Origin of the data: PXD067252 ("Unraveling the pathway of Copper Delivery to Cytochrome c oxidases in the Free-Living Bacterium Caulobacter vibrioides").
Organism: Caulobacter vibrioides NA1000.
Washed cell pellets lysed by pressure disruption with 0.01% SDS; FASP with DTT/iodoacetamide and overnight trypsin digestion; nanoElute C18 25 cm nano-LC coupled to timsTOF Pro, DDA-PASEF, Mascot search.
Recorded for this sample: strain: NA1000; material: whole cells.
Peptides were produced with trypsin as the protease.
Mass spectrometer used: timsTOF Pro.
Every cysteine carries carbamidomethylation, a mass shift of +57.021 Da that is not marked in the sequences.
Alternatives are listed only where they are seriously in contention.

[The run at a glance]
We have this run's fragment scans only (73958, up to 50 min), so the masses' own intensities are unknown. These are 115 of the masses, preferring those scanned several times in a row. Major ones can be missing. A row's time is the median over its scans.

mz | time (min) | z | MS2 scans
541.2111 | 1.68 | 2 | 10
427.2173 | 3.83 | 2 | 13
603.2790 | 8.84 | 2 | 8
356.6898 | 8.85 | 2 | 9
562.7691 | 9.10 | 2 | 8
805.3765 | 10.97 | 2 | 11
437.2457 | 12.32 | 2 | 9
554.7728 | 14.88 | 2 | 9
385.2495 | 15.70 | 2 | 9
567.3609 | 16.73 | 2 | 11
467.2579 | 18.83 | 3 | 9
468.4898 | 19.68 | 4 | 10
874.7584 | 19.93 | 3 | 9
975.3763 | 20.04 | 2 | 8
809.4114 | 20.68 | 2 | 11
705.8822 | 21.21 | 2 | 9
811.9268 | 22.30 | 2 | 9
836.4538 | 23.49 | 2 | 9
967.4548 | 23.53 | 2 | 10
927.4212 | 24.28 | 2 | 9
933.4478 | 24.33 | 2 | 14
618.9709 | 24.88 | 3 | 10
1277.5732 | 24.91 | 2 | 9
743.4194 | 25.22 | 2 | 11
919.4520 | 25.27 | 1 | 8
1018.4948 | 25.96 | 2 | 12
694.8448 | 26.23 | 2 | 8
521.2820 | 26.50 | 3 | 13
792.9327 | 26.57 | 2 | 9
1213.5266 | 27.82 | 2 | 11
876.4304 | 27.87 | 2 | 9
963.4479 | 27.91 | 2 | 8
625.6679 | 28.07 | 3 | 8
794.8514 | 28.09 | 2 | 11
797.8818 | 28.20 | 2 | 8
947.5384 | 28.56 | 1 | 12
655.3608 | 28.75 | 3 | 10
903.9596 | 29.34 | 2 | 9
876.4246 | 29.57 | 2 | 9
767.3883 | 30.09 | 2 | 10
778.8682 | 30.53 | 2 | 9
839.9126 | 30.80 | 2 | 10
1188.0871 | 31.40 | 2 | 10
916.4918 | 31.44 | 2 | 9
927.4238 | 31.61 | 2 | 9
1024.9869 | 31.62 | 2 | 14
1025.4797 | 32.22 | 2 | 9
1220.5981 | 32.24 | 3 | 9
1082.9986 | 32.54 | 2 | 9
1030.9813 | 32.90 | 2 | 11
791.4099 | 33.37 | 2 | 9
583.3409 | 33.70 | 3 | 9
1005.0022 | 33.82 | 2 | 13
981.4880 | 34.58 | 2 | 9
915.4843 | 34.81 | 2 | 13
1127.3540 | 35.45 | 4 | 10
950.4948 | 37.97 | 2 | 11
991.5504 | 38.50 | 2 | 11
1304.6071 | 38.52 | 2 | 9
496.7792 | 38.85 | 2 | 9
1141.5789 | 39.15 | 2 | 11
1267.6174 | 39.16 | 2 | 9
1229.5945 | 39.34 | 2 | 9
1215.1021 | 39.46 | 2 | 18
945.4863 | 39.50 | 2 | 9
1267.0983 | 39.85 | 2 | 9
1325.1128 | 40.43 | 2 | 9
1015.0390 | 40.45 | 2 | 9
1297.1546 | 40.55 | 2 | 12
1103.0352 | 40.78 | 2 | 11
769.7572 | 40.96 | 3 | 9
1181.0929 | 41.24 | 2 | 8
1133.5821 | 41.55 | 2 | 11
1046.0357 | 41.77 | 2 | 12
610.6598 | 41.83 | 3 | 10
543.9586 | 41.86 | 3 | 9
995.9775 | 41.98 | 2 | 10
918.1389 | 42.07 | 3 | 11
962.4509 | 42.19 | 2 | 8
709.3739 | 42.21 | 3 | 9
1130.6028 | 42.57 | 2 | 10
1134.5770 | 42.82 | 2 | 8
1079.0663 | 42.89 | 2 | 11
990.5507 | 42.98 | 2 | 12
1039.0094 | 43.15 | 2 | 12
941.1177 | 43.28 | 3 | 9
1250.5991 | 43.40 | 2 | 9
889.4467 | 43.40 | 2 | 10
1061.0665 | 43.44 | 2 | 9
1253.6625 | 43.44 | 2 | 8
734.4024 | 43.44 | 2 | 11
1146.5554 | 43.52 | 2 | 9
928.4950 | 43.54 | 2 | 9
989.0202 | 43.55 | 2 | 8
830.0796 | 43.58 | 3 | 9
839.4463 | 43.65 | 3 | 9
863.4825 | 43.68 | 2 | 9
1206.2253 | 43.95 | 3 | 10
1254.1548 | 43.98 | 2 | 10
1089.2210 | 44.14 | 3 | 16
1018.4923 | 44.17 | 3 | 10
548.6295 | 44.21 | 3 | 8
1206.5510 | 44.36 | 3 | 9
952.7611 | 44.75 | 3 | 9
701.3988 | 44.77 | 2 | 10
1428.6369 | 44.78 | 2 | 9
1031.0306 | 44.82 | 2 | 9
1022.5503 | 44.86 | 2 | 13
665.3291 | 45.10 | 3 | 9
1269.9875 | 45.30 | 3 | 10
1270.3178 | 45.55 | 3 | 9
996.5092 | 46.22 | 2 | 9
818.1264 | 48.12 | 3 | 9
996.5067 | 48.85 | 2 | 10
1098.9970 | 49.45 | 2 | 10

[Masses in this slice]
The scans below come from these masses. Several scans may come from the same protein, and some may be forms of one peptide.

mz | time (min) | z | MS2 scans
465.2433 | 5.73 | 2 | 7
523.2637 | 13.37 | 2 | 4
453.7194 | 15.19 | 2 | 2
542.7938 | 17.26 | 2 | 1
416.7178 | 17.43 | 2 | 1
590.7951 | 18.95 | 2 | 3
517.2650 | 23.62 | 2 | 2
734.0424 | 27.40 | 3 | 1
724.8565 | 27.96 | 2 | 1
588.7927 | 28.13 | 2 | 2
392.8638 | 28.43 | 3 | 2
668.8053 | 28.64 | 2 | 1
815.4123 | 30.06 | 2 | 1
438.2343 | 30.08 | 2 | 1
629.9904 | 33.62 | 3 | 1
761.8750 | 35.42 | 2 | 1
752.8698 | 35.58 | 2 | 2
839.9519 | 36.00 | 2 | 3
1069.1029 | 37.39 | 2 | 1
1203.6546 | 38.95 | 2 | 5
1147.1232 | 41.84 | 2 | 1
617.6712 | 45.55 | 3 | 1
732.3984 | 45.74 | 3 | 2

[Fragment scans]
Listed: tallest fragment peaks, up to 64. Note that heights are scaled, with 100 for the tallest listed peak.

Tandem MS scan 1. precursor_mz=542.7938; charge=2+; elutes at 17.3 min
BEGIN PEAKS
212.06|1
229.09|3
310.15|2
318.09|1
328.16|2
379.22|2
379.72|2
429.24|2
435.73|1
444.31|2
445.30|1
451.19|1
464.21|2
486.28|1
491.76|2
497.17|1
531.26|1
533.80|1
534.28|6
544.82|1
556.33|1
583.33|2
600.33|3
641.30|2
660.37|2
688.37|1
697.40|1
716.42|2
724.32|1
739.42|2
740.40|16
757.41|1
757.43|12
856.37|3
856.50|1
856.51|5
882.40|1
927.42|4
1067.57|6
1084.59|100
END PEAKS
Ions assigned: 212.06 b2-NH3; 229.09 b2; 310.15 b3-H2O; 328.16 b3; 379.22 y6++; 444.31 y3; 533.80 precursor-H2O++; 534.28 precursor-NH3++; 556.33 y4-NH3; 641.30 b6; 660.37 y5; 739.42 y6-H2O; 740.40 y6-NH3; 757.43 y6; 856.50 y7; 1084.59 precursor
What it could be:
1. NNVPSELRR (confidence 0.99)
From: DEAD-box ATP-dependent RNA helicase RhpA (CCNA_00878, A0A0H3C5T6)

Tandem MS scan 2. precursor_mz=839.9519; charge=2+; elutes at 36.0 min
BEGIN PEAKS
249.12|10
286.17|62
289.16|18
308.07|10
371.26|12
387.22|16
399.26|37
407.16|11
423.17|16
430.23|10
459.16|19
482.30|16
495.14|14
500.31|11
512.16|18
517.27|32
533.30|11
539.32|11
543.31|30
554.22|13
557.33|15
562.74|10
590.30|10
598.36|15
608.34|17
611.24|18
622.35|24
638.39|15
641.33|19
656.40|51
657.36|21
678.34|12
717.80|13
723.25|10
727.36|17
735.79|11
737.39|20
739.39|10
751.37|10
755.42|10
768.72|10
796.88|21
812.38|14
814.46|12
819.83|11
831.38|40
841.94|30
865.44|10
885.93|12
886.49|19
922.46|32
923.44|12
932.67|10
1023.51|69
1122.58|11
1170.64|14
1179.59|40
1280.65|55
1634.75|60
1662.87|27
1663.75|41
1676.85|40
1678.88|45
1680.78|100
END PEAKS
Ions assigned: 286.17 b3; 371.26 a4; 399.26 b4; 407.16 internal-DGAY; 482.30 b5-H2O; 539.32 b6-H2O; 557.33 b6; 590.30 y12++; 622.35 y6; 638.39 b7-H2O; 656.40 b7; 814.46 b9; 865.44 y8; 922.46 y9; 1023.51 y10; 1122.58 y11; 1179.59 y12; 1280.65 y13
What it could be:
1. TALITGVTGQDGAYLAK (confidence 0.99)
From: GDP-mannose 4,6-dehydratase (gmd, O85352)

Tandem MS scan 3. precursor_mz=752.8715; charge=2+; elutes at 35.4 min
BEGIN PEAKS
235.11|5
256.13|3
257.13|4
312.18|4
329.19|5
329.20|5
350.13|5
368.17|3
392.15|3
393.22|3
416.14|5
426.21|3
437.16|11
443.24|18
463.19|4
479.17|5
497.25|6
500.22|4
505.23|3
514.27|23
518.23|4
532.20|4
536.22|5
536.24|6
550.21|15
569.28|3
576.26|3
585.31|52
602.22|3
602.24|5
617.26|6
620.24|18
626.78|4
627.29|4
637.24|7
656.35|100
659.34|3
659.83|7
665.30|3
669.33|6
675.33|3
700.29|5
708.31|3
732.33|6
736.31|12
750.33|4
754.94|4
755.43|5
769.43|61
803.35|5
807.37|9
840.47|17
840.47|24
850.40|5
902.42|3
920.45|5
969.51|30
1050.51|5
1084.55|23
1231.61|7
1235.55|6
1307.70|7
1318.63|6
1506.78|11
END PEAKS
Ions assigned: 235.11 internal-SF; 256.13 b3-H2O; 329.20 y3; 350.13 internal-SFD; 392.15 internal-FDE; 426.21 y4-NH3; 437.16 internal-SSFD; 443.24 y4; 497.25 y5-NH3; 514.27 y5; 518.23 b5-H2O; 536.24 b5; 585.31 y6; 656.35 y7; 659.83 y13++; 736.31 b7; 769.43 y8; 840.47 y9; 902.42 b9-H2O; 920.45 b9; 969.51 y10; 1084.55 y11; 1231.61 y12; 1318.63 y13
What it could be:
1. VSSFDEALAAANAT[-18.0106]R (confidence 0.85)
From: N-succinylglutamate 5-semialdehyde dehydrogenase 2 (astD2, Q9A7W2)

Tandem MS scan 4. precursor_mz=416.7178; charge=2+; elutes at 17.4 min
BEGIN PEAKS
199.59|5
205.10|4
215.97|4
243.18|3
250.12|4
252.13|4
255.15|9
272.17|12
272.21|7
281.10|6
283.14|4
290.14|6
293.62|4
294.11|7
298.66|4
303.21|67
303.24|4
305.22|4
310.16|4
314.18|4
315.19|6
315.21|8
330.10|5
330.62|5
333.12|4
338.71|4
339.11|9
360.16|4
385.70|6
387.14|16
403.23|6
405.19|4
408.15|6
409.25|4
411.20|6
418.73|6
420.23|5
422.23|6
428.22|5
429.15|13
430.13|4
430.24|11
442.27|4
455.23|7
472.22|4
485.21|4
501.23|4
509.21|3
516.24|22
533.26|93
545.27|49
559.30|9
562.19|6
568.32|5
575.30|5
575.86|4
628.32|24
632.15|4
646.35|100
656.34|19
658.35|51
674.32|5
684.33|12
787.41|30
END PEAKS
Ions assigned: -
What it could be: no confident match

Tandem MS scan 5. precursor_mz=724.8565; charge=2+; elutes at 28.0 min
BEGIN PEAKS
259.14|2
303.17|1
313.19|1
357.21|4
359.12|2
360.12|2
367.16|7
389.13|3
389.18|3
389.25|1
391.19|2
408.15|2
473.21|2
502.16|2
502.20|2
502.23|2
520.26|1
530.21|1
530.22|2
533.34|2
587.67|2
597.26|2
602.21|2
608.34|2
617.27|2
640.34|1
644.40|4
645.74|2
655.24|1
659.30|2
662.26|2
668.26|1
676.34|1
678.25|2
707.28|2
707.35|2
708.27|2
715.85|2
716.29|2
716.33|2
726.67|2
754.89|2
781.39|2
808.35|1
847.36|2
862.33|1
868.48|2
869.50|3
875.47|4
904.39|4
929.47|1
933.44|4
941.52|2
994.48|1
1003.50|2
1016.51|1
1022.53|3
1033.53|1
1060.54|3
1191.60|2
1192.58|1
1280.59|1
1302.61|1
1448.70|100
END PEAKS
Ions assigned: 259.14 y2-NH3; 389.18 b3; 389.25 y3; 644.40 y6; 1003.50 y9
What it could be:
1. KEMGEDDIAAITR (confidence 0.90)
From: site-specific DNA-methyltransferase (adenine-specific) (CCNA_00656, A0A0H3C6A9)

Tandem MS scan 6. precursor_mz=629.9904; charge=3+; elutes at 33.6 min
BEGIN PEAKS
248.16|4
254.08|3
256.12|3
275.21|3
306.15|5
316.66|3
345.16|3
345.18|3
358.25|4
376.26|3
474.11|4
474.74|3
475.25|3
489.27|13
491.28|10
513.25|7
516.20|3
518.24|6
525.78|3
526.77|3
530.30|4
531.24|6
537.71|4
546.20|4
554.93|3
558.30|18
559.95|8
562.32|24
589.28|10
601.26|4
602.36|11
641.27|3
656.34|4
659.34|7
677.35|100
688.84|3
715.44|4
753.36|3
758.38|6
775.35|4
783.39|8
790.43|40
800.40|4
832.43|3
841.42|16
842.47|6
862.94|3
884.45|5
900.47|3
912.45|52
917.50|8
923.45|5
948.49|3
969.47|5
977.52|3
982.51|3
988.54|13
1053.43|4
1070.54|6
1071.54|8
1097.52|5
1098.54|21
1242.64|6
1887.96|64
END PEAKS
Ions assigned: 248.16 y2; 345.18 internal-DKT; 358.25 y3-H2O; 376.26 y3; 491.28 y4; 558.30 b5; 559.95 y15+++; 562.32 y5; 659.34 y6-H2O; 677.35 y6; 790.43 y7; 841.42 b8; 912.45 b9; 1070.54 a10; 1098.54 b10; 1887.96 precursor
What it could be:
1. [-18.0106]-EVLPHAPDAWIDADKTK (confidence 0.70)
From: site-specific DNA-methyltransferase (adenine-specific) (CCNA_00656, A0A0H3C6A9), if the peptide is right

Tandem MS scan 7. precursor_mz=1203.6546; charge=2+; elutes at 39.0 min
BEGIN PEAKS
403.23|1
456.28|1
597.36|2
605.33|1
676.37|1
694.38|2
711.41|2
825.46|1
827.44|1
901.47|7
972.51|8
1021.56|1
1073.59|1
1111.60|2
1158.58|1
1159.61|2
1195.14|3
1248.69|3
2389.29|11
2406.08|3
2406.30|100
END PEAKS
Ions assigned: 403.23 y3; 597.36 b6; 605.33 y5; 676.37 y6; 694.38 b7-NH3; 711.41 b7; 825.46 b8; 901.47 y8; 972.51 y9; 1021.56 b10; 1111.60 y21++; 1195.14 precursor-NH3++; 1248.69 b12; 2406.30 precursor
What it could be:
1. LAGELLNNPVQVSVAPQATTVER (confidence 0.99)
From: DEAD-box ATP-dependent RNA helicase RhpA (CCNA_00878, A0A0H3C5T6)

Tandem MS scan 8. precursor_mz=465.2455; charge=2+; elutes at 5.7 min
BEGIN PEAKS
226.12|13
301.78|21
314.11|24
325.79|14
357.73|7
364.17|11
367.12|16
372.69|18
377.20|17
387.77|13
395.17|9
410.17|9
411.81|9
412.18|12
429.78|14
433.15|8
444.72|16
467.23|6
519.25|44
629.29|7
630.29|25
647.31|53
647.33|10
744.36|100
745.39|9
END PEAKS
Ions assigned: 364.17 y7-NH3++; 372.69 y7++; 412.18 internal-PQAD; 519.25 y5; 629.29 y6-H2O; 630.29 y6-NH3; 647.31 y6; 744.36 y7
What it could be:
1. GKPQADSAR (confidence 0.90)
From: site-specific DNA-methyltransferase (adenine-specific) (CCNA_00656, A0A0H3C6A9)

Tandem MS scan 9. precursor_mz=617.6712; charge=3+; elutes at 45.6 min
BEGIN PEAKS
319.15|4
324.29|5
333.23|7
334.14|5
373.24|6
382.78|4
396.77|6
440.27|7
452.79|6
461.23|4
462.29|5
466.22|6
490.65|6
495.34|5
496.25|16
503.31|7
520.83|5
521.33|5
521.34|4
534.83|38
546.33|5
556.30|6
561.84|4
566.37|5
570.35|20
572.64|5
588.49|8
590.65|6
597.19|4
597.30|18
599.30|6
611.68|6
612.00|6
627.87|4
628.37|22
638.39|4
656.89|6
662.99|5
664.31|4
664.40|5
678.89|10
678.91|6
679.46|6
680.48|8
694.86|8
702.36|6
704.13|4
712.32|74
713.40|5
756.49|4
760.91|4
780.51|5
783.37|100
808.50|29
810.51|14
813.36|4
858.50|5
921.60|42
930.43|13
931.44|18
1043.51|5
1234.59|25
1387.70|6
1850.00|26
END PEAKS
Ions assigned: 334.14 internal-FAD; 452.79 b8-NH3++; 495.34 b4; 496.25 y4; 534.83 b9++; 561.84 b10-NH3++; 570.35 b10++; 597.30 y5; 611.68 precursor-H2O+++; 612.00 precursor-NH3+++; 627.87 b11++; 679.46 b6; 712.32 y6; 713.40 b13-NH3++; 780.51 a7; 783.37 y7; 808.50 b7; 921.60 b8; 930.43 y8; 1043.51 y9
What it could be:
1. KRPLLAELFADTSFSR (confidence 0.90)
From: DEAD-box ATP-dependent RNA helicase RhpA (CCNA_00878, A0A0H3C5T6)

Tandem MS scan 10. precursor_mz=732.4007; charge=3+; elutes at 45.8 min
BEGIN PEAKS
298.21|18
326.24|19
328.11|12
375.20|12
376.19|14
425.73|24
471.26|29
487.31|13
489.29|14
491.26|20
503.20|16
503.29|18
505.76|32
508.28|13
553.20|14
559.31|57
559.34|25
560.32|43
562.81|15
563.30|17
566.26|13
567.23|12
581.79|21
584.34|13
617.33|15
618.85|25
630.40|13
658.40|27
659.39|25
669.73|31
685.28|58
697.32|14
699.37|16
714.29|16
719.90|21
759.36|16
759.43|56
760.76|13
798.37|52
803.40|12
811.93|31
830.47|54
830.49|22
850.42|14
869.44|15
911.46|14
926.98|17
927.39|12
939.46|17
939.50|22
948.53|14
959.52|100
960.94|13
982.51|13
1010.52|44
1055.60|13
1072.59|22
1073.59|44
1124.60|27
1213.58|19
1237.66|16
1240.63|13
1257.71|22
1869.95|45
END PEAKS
Ions assigned: 298.21 internal-AII; 326.24 b3; 328.11 internal-PDD; 375.20 y3; 471.26 y4-NH3; 559.31 y5; 584.34 y11-H2O++; 658.40 y6; 759.43 y7; 830.47 y8; 850.42 b9-H2O; 926.98 y19-NH3++; 939.46 b10; 959.52 y9; 982.51 a11; 1010.52 b11; 1072.59 y10; 1869.95 y19
What it could be:
1. LIVPDDASGAAIIEATVALAER (confidence 0.90)
From: N-succinylglutamate 5-semialdehyde dehydrogenase 2 (astD2, Q9A7W2)

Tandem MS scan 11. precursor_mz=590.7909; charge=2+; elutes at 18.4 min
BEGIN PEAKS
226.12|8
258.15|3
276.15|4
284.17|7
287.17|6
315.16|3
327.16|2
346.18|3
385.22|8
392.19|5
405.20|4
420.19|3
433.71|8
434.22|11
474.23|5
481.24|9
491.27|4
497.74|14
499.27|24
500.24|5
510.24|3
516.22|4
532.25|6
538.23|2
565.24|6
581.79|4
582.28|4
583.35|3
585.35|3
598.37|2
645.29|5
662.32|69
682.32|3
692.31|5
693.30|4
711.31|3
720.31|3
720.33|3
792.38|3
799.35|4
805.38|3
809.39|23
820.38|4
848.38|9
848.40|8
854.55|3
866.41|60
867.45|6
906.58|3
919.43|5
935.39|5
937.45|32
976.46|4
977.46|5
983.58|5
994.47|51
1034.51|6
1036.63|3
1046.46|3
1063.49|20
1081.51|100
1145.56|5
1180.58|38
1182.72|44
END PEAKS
Ions assigned: 226.12 b3-H2O; 284.17 y2; 385.22 y3; 405.20 y6++; 433.71 y7++; 497.74 y9++; 499.27 y4; 516.22 internal-YNTH; 532.25 y10-H2O++; 581.79 precursor-H2O++; 582.28 precursor-NH3++; 645.29 y5-NH3; 662.32 y5; 682.32 b7; 792.38 y6-NH3; 809.39 y6; 848.40 y7-H2O; 866.41 y7; 919.43 y8-H2O; 937.45 y8; 976.46 y9-H2O; 977.46 y9-NH3; 994.47 y9; 1063.49 y10-H2O; 1081.51 y10; 1180.58 precursor
What it could be:
1. VSGAGFYNTHK (confidence 0.99)
From: site-specific DNA-methyltransferase (adenine-specific) (CCNA_00656, A0A0H3C6A9)

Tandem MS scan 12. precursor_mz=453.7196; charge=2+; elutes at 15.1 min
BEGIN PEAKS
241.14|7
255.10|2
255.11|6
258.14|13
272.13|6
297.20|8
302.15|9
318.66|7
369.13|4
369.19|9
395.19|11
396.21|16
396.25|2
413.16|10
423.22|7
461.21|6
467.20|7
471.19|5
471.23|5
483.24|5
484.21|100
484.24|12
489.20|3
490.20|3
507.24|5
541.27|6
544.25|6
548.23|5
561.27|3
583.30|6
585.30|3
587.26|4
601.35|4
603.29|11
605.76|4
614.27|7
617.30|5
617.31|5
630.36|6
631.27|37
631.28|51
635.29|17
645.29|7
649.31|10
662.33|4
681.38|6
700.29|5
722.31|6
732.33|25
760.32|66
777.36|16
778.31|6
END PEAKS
Ions assigned: 255.11 b2-NH3; 258.14 y2-H2O; 272.13 b2; 369.19 b3; 396.21 y6++; 423.22 y3; 467.20 b4-NH3; 484.21 b4; 603.29 a5; 617.30 y5-H2O; 631.28 b5; 635.29 y5; 732.33 a6; 760.32 b6
What it could be:
1. DRPDFEK (confidence 0.99)
From: Acetyltransferase (CCNA_01053, A0A0H3C773)

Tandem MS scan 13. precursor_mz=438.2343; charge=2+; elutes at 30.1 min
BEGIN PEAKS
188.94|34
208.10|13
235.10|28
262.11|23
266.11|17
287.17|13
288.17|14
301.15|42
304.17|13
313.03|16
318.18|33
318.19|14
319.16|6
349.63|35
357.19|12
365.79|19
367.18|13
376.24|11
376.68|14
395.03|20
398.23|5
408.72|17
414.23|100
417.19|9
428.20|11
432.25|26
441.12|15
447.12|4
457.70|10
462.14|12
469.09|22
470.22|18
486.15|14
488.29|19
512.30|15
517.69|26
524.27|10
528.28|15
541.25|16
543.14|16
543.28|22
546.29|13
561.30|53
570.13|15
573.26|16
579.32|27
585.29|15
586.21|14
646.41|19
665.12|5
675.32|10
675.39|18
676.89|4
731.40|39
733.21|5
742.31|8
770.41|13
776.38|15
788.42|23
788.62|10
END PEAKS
Ions assigned: -
What it could be: unidentified

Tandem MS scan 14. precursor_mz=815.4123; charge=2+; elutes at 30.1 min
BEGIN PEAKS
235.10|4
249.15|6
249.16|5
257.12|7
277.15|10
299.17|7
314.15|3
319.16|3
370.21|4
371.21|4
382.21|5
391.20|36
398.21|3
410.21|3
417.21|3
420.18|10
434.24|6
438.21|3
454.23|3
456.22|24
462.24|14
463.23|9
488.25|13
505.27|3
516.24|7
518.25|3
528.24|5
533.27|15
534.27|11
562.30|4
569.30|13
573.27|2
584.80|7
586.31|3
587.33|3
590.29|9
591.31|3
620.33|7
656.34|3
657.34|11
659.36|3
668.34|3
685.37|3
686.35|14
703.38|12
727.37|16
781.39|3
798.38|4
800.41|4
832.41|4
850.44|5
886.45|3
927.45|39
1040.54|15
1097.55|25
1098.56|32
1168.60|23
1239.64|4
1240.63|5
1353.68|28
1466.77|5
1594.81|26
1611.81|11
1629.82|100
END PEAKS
Ions assigned: 249.16 a2; 257.12 internal-NAA; 277.15 b2; 299.17 internal-LNA; 314.15 internal-NAAG; 319.16 y3; 370.21 internal-LNAA; 391.20 b3; 434.24 a4; 438.21 y4-H2O; 456.22 y4; 462.24 b4; 516.24 b5-NH3; 533.27 b5; 562.30 a6; 569.30 y5; 573.27 b6-NH3; 584.80 y12++; 590.29 b6; 620.33 y13++; 656.34 y6; 668.34 y14-H2O++; 685.37 b7-H2O; 686.35 b7-NH3; 703.38 b7; 727.37 y7; 781.39 y8-NH3; 832.41 b8; 927.45 y9; 1040.54 y10; 1097.55 y11; 1098.56 y11 isotope; 1168.60 y12; 1239.64 y13; 1240.63 y13 isotope; 1353.68 y14; 1466.77 y15; 1629.82 precursor
What it could be:
1. YLNAAGIEAASIHGDK (confidence 0.99)
From: DEAD-box ATP-dependent RNA helicase RhpA (CCNA_00878, A0A0H3C5T6)

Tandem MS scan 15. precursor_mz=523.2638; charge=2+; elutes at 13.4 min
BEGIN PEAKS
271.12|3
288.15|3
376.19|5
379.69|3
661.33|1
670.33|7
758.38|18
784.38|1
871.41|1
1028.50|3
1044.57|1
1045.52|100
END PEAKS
Ions assigned: 271.12 b2-NH3; 288.15 b2; 376.19 y4; 379.69 y8++; 661.33 y7; 670.33 b6; 758.38 y8; 784.38 b8; 871.41 b9; 1045.52 precursor
What it could be:
1. MRPAVDGGSR (confidence 0.99)
From: site-specific DNA-methyltransferase (adenine-specific) (CCNA_00656, A0A0H3C6A9)

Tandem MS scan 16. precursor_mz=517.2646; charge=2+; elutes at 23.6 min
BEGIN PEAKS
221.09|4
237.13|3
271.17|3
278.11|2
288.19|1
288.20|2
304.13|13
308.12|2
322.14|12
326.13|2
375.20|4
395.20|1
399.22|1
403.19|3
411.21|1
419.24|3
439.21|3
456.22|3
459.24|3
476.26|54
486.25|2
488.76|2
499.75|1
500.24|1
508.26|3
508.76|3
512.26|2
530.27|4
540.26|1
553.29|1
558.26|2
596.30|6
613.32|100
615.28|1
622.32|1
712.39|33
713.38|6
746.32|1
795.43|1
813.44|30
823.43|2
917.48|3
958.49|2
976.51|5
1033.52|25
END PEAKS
Ions assigned: 221.09 b2; 237.13 internal-VH; 271.17 y2-NH3; 288.20 y2; 304.13 b3-H2O; 322.14 b3; 326.13 internal-HGM; 395.20 internal-TVHG; 403.19 b4-H2O; 419.24 y3; 439.21 internal-HGML; 459.24 y4-NH3; 476.26 y4; 488.76 y8++; 508.26 precursor-H2O++; 508.76 precursor-NH3++; 530.27 a5; 540.26 b5-H2O; 558.26 b5; 596.30 y5-NH3; 613.32 y5; 615.28 b6; 712.39 y6; 746.32 b7; 795.43 y7-H2O; 813.44 y7; 958.49 y8-H2O; 976.51 y8; 1033.52 precursor
What it could be:
1. GYTVHGMLR (confidence 0.99)
From: GDP-mannose 4,6-dehydratase (gmd, O85352)

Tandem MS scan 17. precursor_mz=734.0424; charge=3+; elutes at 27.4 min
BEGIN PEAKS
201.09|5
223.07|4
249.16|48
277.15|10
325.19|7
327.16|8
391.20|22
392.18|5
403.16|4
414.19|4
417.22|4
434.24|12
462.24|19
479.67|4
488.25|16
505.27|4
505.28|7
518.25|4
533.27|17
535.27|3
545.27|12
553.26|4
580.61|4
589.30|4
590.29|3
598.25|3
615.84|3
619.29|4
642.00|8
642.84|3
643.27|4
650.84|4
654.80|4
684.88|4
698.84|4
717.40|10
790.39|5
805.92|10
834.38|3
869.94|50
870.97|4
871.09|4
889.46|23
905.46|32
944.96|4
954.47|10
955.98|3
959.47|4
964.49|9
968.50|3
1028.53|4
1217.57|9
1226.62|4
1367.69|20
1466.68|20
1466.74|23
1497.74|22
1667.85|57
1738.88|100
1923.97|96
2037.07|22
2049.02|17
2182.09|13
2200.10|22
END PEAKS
Compared with scan 14, the neutral mass is about 570.30 Da heavier. Shared peaks include that scan's b2, b3, b4, b5 and b6. Moved by the same mass: scan 14's y3 to 889.46 (y8 here), y6 to 1226.62 (y11 here), y9 to 1497.74 (y14 here), y11 to 1667.85 (y16 here), y12 to 1738.88 (y17 here).
Ions assigned: 201.09 internal-EA; 249.16 a2; 277.15 b2; 391.20 b3; 434.24 a4; 462.24 b4; 488.25 y4; 505.28 a5; 533.27 b5; 589.30 y5; 590.29 b6; 717.40 y6; 805.92 y15++; 869.94 y17++; 889.46 y8; 905.46 y18++; 1226.62 y11; 1466.68 b15-NH3; 1497.74 y14; 1667.85 y16; 1738.88 y17; 1923.97 y19; 2037.07 y20; 2200.10 precursor
What it could be:
1. YLNAAGIEAASIHGDKTQGQR (confidence 0.99)
From: DEAD-box ATP-dependent RNA helicase RhpA (CCNA_00878, A0A0H3C5T6)

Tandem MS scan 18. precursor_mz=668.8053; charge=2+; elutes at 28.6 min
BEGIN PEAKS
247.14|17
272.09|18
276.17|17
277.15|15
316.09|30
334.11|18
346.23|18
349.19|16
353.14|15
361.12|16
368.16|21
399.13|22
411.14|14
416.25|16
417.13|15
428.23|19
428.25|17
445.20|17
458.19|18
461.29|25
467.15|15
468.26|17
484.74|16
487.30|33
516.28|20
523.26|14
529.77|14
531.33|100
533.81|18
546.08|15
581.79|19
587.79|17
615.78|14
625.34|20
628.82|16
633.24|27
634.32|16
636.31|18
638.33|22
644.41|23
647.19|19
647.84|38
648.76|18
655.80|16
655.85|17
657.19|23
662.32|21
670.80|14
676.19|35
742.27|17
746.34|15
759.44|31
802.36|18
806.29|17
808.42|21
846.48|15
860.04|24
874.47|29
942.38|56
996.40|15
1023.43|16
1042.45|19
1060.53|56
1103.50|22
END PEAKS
Ions assigned: 276.17 y2; 316.09 b3-H2O; 334.11 b3; 417.13 internal-GEDD; 531.33 y5; 644.41 y6; 759.44 y7; 806.29 b7; 874.47 y8; 1060.53 y10
What it could be:
1. EM[+15.9949]GEDDIAAITR (confidence 0.99)
From: site-specific DNA-methyltransferase (adenine-specific) (CCNA_00656, A0A0H3C6A9)

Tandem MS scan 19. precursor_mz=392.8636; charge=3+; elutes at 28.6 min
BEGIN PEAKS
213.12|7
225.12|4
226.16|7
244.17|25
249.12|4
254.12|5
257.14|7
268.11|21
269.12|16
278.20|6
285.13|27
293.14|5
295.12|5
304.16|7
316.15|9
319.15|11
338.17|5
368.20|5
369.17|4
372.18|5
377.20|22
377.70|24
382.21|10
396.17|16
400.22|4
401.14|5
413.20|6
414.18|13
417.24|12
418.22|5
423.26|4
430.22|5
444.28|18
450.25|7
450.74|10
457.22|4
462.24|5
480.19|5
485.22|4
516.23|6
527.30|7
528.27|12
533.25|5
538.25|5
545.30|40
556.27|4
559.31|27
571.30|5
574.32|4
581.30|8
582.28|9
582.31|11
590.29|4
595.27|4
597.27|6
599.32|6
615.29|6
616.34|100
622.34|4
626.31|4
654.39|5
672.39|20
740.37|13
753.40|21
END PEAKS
Ions assigned: 249.12 a2; 304.16 y2; 368.20 y6-H2O++; 377.20 y6++; 396.17 internal-EFH-H2O; 400.22 y3-NH3; 414.18 internal-EFH; 417.24 y3; 450.74 y7++; 527.30 y4-H2O; 528.27 y4-NH3; 545.30 y4; 599.32 y5-NH3; 616.34 y5; 753.40 y6
What it could be:
1. FEFHAQIER (confidence 0.99)
From: site-specific DNA-methyltransferase (adenine-specific) (CCNA_00656, A0A0H3C6A9)

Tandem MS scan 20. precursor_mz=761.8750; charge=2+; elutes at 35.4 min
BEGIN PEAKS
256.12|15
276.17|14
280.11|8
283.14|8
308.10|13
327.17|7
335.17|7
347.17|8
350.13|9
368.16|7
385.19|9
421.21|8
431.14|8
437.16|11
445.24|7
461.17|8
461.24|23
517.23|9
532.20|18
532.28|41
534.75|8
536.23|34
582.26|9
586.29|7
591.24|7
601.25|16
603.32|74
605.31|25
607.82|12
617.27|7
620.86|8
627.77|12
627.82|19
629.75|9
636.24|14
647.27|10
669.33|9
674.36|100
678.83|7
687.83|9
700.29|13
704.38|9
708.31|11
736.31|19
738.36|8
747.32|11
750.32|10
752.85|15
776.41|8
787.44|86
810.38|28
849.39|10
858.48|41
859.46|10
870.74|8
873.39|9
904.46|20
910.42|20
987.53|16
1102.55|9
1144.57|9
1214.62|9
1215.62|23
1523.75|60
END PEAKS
Relative to scan 3, this peptide measures about 18.01 Da heavier. Shared peaks include that scan's b5 and b7. Shifted by that mass: scan 3's y4 to 461.24, y5 to 532.28, y6 to 603.32, y7 to 674.36, y8 to 787.44.
Ions assigned: 276.17 y2; 421.21 b4; 461.24 y4; 532.28 y5; 536.23 b5; 586.29 y6-NH3; 603.32 y6; 647.27 b6-H2O; 674.36 y7; 736.31 b7; 787.44 y8; 849.39 b8; 858.48 y9; 987.53 y10; 1102.55 y11
What it could be:
1. VSSFDEALAAANATR (confidence 0.99)
From: N-succinylglutamate 5-semialdehyde dehydrogenase 2 (astD2, Q9A7W2)

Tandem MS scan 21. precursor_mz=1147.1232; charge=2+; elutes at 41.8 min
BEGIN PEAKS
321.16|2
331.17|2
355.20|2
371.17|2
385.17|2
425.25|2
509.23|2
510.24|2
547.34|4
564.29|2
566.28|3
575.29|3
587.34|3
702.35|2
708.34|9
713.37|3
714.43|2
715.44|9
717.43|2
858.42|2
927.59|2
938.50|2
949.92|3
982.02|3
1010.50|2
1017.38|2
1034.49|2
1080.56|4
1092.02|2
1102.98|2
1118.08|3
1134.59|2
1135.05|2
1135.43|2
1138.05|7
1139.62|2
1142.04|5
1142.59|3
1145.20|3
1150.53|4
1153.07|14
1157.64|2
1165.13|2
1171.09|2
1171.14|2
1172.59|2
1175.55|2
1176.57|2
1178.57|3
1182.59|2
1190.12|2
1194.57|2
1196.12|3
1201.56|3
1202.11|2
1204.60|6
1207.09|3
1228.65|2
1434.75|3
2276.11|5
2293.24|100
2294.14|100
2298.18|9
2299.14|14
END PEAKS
Ions assigned: 509.23 b6-NH3; 547.34 y5; 708.34 b9-NH3; 715.44 y7; 927.59 y9; 2293.24 precursor
What it could be:
1. GSGPLNGAALVDNAEVIPATVTVK (confidence 0.60)
From: Outer membrane protein (CCNA_01346, A0A0H3C6A2), if the peptide is right

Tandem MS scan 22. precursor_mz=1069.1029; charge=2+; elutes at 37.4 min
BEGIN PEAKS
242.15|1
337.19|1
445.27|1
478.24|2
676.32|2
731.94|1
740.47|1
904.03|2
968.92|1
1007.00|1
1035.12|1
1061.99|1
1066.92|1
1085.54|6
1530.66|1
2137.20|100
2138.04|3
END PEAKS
Ions assigned: 445.27 y4; 478.24 b4; 676.32 b6; 740.47 y7; 2137.20 precursor
What it could be:
1. GYKEPTPIQAQAIPVVLQGK (confidence 0.60)
From: DEAD-box ATP-dependent RNA helicase RhpA (CCNA_00878, A0A0H3C5T6), if the peptide is right

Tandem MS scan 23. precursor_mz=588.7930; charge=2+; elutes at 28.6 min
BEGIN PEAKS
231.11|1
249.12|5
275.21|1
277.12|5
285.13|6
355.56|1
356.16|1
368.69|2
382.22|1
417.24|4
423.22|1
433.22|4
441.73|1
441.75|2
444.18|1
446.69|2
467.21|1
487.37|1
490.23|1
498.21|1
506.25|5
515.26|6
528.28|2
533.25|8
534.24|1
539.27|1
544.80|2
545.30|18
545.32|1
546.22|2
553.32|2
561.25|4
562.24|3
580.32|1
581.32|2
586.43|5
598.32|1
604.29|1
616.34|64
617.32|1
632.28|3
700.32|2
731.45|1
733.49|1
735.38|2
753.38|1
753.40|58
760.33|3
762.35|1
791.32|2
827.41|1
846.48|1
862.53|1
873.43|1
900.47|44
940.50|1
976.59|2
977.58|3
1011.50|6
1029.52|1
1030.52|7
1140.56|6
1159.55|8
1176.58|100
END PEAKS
Same neutral mass as scan 19, in a different charge state and at about the same time. Shared peaks include scan 19's y3, y4, y5 and y6.
Ions assigned: 249.12 a2; 277.12 b2; 368.69 y6-NH3++; 417.24 y3; 441.73 y7-H2O++; 506.25 y8-H2O++; 515.26 y8++; 528.28 y4-NH3; 533.25 a4; 545.30 y4; 561.25 b4; 598.32 y5-H2O; 604.29 a5; 616.34 y5; 632.28 b5; 735.38 y6-H2O; 753.40 y6; 760.33 b6; 873.43 b7; 900.47 y7; 1011.50 y8-H2O; 1029.52 y8; 1176.58 precursor
What it could be:
1. FEFHAQIER (confidence 0.99)
From: site-specific DNA-methyltransferase (adenine-specific) (CCNA_00656, A0A0H3C6A9)

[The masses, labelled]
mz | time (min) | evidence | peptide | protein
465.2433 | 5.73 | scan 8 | GKPQADSAR | site-specific DNA-methyltransferase (adenine-specific) (A0A0H3C6A9)
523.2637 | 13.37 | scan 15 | MRPAVDGGSR | site-specific DNA-methyltransferase (adenine-specific) (A0A0H3C6A9)
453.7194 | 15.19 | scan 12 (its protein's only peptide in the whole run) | DRPDFEK | Acetyltransferase (A0A0H3C773) (rests on one peptide)
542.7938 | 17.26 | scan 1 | NNVPSELRR | DEAD-box ATP-dependent RNA helicase RhpA (A0A0H3C5T6)
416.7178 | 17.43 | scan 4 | unknown | -
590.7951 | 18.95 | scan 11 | VSGAGFYNTHK | site-specific DNA-methyltransferase (adenine-specific) (A0A0H3C6A9)
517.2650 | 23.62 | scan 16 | GYTVHGMLR | gmd
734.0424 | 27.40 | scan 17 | YLNAAGIEAASIHGDKTQGQR | DEAD-box ATP-dependent RNA helicase RhpA (A0A0H3C5T6)
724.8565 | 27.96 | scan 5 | KEMGEDDIAAITR | site-specific DNA-methyltransferase (adenine-specific) (A0A0H3C6A9)
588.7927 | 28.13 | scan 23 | FEFHAQIER | site-specific DNA-methyltransferase (adenine-specific) (A0A0H3C6A9)
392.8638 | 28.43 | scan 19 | FEFHAQIER | site-specific DNA-methyltransferase (adenine-specific) (A0A0H3C6A9)
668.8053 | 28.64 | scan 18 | EM[+15.9949]GEDDIAAITR | site-specific DNA-methyltransferase (adenine-specific) (A0A0H3C6A9)
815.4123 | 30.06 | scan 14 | YLNAAGIEAASIHGDK | DEAD-box ATP-dependent RNA helicase RhpA (A0A0H3C5T6)
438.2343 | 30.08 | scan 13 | unknown | -
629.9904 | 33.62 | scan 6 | [-18.0106]-EVLPHAPDAWIDADKTK (uncertain) | site-specific DNA-methyltransferase (adenine-specific) (A0A0H3C6A9), if the peptide is right
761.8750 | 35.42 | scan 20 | VSSFDEALAAANATR | astD2
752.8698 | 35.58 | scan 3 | VSSFDEALAAANAT[-18.0106]R | astD2
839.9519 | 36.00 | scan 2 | TALITGVTGQDGAYLAK | gmd
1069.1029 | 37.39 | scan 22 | GYKEPTPIQAQAIPVVLQGK (uncertain) | DEAD-box ATP-dependent RNA helicase RhpA (A0A0H3C5T6), if the peptide is right
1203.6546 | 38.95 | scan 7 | LAGELLNNPVQVSVAPQATTVER | DEAD-box ATP-dependent RNA helicase RhpA (A0A0H3C5T6)
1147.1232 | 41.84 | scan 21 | GSGPLNGAALVDNAEVIPATVTVK (uncertain) | Outer membrane protein (A0A0H3C6A2), if the peptide is right
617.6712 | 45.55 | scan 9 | KRPLLAELFADTSFSR | DEAD-box ATP-dependent RNA helicase RhpA (A0A0H3C5T6)
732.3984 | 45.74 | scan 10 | LIVPDDASGAAIIEATVALAER | astD2

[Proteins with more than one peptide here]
- Scans 1, 7, 9, 14 and 17: 5 peptides of DEAD-box ATP-dependent RNA helicase RhpA (CCNA_00878, A0A0H3C5T6). These scans cover residues 197-219, 232-247, 264-284 and 405-413 of its 476 residues. Scan 22 may belong here too.
- Scans 2 and 16: 2 peptides of GDP-mannose 4,6-dehydratase (gmd, O85352). These scans cover residues 4-20 and 26-34 of its 325 residues.
- Scans 3, 10 and 20: 2 peptides of N-succinylglutamate 5-semialdehyde dehydrogenase 2 (astD2, Q9A7W2). These scans cover residues 285-306 and 385-399 of its 485 residues.
- Scans 5, 8, 11, 15, 18, 19 and 23: 6 peptides of site-specific DNA-methyltransferase (adenine-specific) (CCNA_00656, A0A0H3C6A9). These scans cover residues 71-81, 116-124, 333-342, 430-442 and 525-533 of its 611 residues. Scan 6 may belong here too.